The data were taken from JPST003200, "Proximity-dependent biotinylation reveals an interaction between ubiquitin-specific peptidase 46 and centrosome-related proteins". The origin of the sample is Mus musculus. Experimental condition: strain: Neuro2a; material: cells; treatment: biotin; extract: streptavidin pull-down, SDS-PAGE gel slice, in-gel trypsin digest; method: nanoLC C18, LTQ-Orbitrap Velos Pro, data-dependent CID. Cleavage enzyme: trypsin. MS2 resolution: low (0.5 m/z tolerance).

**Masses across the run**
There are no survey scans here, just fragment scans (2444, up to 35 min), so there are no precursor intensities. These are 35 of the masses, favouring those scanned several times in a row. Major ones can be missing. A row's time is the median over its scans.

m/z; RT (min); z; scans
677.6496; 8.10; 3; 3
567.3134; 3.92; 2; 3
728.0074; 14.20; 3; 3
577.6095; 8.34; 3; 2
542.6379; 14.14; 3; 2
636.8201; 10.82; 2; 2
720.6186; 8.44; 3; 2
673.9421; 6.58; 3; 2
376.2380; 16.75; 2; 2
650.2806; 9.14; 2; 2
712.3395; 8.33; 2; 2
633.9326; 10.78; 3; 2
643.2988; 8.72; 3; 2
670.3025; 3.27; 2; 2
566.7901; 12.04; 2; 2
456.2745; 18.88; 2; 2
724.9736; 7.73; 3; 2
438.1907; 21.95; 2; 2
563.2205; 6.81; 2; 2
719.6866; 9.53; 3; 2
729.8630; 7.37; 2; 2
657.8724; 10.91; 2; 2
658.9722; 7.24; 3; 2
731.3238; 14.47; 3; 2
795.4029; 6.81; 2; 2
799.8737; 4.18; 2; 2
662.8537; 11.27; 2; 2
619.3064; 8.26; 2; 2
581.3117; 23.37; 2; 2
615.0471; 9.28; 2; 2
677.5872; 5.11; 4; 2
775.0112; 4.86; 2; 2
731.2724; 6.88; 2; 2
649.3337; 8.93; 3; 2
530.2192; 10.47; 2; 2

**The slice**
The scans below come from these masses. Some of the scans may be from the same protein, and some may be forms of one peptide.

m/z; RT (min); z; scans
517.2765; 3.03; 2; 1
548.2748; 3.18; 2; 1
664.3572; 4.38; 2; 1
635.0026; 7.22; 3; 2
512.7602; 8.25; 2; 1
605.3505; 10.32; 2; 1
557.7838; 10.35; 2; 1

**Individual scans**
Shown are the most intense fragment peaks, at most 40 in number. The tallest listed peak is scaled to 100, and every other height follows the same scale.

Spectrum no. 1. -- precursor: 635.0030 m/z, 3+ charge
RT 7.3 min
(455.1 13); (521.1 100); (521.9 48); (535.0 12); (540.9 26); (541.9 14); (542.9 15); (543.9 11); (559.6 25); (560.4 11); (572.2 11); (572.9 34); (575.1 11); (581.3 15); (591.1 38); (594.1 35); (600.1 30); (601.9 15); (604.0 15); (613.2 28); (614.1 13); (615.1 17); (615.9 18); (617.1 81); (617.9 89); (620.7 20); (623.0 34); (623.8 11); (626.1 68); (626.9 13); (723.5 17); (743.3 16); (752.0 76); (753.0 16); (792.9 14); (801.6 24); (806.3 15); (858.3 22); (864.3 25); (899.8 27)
ID: no reliable match

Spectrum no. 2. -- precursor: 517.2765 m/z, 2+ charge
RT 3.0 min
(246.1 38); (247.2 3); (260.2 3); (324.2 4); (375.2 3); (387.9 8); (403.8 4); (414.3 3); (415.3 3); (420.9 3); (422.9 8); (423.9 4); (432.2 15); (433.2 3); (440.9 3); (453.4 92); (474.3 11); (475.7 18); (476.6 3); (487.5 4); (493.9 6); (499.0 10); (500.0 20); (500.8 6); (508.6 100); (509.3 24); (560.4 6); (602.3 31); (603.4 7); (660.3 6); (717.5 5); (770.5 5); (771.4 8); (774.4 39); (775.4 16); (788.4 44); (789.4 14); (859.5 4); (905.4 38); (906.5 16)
ID: KMGDKVEAR
Reliability: 99%
Source protein: Pyruvate carboxylase, mitochondrial (Pc, Q05920)
Peak labels: 246.1 [y2]; 260.2 [b2]; 375.2 [y3]; 387.9 [y7++]; 414.3 [b4-H2O]; 415.3 [b4-NH3]; 432.2 [b4]; 433.2 [b4 13C]; 453.4 [y8++]; 474.3 [y4]; 508.6 [precursor-H2O++]; 560.4 [b5]; 602.3 [y5]; 603.4 [y5 13C]; 717.5 [y6]; 770.5 [b7-H2O]; 771.4 [b7-NH3]; 774.4 [y7]; 775.4 [y7 13C]; 788.4 [b7]; 789.4 [b7 13C]; 859.5 [b8]; 905.4 [y8]; 906.5 [y8 13C]

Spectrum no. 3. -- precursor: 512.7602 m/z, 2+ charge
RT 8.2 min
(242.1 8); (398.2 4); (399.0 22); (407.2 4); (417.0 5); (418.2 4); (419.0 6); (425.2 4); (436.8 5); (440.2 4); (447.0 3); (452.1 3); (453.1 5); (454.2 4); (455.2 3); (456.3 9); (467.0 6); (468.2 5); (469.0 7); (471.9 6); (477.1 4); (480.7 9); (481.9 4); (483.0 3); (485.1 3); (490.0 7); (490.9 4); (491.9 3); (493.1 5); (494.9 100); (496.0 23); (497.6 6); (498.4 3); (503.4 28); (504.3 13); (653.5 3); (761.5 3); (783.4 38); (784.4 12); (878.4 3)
ID: LQNM[Oxidation]DFLK
Reliability: 98%
Source protein: HAUS augmin-like complex subunit 1 (Haus1, Q8BHX1)
Peak labels: 242.1 [b2]; 407.2 [y3]; 456.3 [y7++]; 485.1 [b4-H2O]; 503.4 [b4]; 504.3 [b4 13C]; 783.4 [y6]; 784.4 [y6 13C]; 878.4 [b7]

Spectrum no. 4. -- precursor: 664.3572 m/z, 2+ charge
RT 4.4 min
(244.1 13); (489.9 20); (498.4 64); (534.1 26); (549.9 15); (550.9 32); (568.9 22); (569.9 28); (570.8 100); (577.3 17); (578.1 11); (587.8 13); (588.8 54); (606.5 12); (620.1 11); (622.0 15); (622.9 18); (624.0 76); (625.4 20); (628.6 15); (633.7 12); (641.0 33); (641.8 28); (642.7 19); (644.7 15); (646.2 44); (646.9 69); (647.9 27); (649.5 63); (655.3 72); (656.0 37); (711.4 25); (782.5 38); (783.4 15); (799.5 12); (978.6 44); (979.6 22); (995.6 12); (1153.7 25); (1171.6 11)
ID: SSSAPVASPNVRR
Reliability: 90%
Source protein: Pyruvate carboxylase, mitochondrial (Pc, Q05920)
Peak labels: 244.1 [b3-H2O]; 498.4 [y9++]; 534.1 [y10++]; 577.3 [y11++ or b12++]; 655.3 [precursor-H2O++]; 711.4 [y6-NH3]; 799.5 [y7]; 995.6 [y9]; 1153.7 [y11 or b12]

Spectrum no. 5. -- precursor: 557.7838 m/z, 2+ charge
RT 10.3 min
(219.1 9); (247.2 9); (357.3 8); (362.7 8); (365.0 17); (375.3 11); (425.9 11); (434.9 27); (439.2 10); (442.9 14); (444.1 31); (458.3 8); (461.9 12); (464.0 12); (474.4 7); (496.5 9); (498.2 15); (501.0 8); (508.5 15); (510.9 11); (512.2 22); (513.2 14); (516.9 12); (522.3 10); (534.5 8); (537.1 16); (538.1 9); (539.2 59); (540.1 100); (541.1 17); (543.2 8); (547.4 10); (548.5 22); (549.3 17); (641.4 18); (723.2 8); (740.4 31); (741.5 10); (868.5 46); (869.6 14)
ID: VFQVEYAMK
Reliability: 99%
Source protein: Proteasome subunit alpha type-3 (Psma3, O70435)
Peak labels: 247.2 [b2]; 357.3 [b3-H2O]; 375.3 [b3]; 434.9 [y7++]; 474.4 [b4]; 508.5 [y8++]; 512.2 [y4]; 641.4 [y5]; 740.4 [y6]; 741.5 [y6 13C]; 868.5 [y7]; 869.6 [y7 13C]

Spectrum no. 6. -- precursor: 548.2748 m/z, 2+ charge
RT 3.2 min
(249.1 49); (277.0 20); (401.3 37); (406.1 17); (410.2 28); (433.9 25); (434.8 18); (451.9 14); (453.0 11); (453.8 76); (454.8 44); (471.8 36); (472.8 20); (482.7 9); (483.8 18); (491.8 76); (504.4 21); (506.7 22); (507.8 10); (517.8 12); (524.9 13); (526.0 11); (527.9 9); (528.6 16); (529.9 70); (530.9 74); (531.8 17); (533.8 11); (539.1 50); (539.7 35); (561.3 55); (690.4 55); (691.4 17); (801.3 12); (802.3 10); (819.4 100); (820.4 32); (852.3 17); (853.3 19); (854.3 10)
ID: LYEEGSNKR
Reliability: 90%
Source protein: Proteasome subunit alpha type-3 (Psma3, O70435)
Peak labels: 249.1 [a2]; 277.0 [b2]; 406.1 [b3]; 410.2 [y7++]; 491.8 [y8++]; 504.4 [y4]; 539.1 [precursor-H2O++]; 561.3 [y5]; 690.4 [y6]; 691.4 [y6 13C]; 819.4 [y7]; 820.4 [y7 13C]

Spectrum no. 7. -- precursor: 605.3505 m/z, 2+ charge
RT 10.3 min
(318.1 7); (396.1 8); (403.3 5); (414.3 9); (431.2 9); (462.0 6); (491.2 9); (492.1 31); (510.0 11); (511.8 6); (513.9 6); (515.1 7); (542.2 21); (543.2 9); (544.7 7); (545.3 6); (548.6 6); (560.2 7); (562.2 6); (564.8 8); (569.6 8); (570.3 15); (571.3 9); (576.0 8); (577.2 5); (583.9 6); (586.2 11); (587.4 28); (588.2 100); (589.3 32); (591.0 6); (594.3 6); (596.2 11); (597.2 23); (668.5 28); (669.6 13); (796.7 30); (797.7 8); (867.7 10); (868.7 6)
ID: AEAAAGAPGIILR
Reliability: 90%
Source protein: Homologous-pairing protein 2 homolog (Psmc3ip, O35047)
Peak labels: 396.1 [b5-H2O]; 414.3 [b5]; 542.2 [b7]; 543.2 [b7 13C]; 596.2 [precursor-H2O++]; 668.5 [y6]; 669.6 [y6 13C]; 796.7 [y8]; 797.7 [y8 13C]; 867.7 [y9]; 868.7 [y9 13C]

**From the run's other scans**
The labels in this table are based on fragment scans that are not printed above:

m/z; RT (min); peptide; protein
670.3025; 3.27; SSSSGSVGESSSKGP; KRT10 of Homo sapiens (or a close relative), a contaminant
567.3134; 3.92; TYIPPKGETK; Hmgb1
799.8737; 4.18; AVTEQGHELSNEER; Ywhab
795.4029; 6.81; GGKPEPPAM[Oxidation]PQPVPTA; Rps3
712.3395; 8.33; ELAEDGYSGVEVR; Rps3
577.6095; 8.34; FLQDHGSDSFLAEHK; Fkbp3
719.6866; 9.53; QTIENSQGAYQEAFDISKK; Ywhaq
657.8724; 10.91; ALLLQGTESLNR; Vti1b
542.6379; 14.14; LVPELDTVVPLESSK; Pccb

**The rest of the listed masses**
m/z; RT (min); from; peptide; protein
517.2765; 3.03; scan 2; KMGDKVEAR; Pc
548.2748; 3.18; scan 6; LYEEGSNKR; Psma3
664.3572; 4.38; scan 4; SSSAPVASPNVRR; Pc
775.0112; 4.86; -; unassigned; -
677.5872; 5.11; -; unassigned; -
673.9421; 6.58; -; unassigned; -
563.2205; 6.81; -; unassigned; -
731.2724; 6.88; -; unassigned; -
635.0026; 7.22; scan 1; unassigned; -
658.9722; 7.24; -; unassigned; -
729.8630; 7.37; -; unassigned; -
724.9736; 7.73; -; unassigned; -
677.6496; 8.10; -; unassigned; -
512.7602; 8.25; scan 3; LQNM[Oxidation]DFLK; Haus1
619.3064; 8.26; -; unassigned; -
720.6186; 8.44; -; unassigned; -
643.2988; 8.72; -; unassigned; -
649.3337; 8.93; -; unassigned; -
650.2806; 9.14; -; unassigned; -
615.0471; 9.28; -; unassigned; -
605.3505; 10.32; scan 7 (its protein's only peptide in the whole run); AEAAAGAPGIILR; Psmc3ip (rests on one peptide)
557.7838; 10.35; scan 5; VFQVEYAMK; Psma3
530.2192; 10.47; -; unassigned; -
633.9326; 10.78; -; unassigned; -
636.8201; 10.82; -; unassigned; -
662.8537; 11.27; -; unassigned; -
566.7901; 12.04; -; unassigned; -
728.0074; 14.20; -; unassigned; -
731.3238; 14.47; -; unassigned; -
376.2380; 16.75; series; likely a PEG-type polymer or detergent, one of a series with steps of C2H4O; -
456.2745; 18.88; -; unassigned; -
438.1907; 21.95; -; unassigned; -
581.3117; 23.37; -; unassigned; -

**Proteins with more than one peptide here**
- Scans 2 and 4: 2 peptides of Pyruvate carboxylase, mitochondrial (Pc, Q05920). These scans cover residues 19-31 and 148-156 of its 1178 residues.
- Scans 5 and 6: 2 peptides of Proteasome subunit alpha type-3 (Psma3, O70435). These scans cover residues 21-29 and 58-66 of its 255 residues.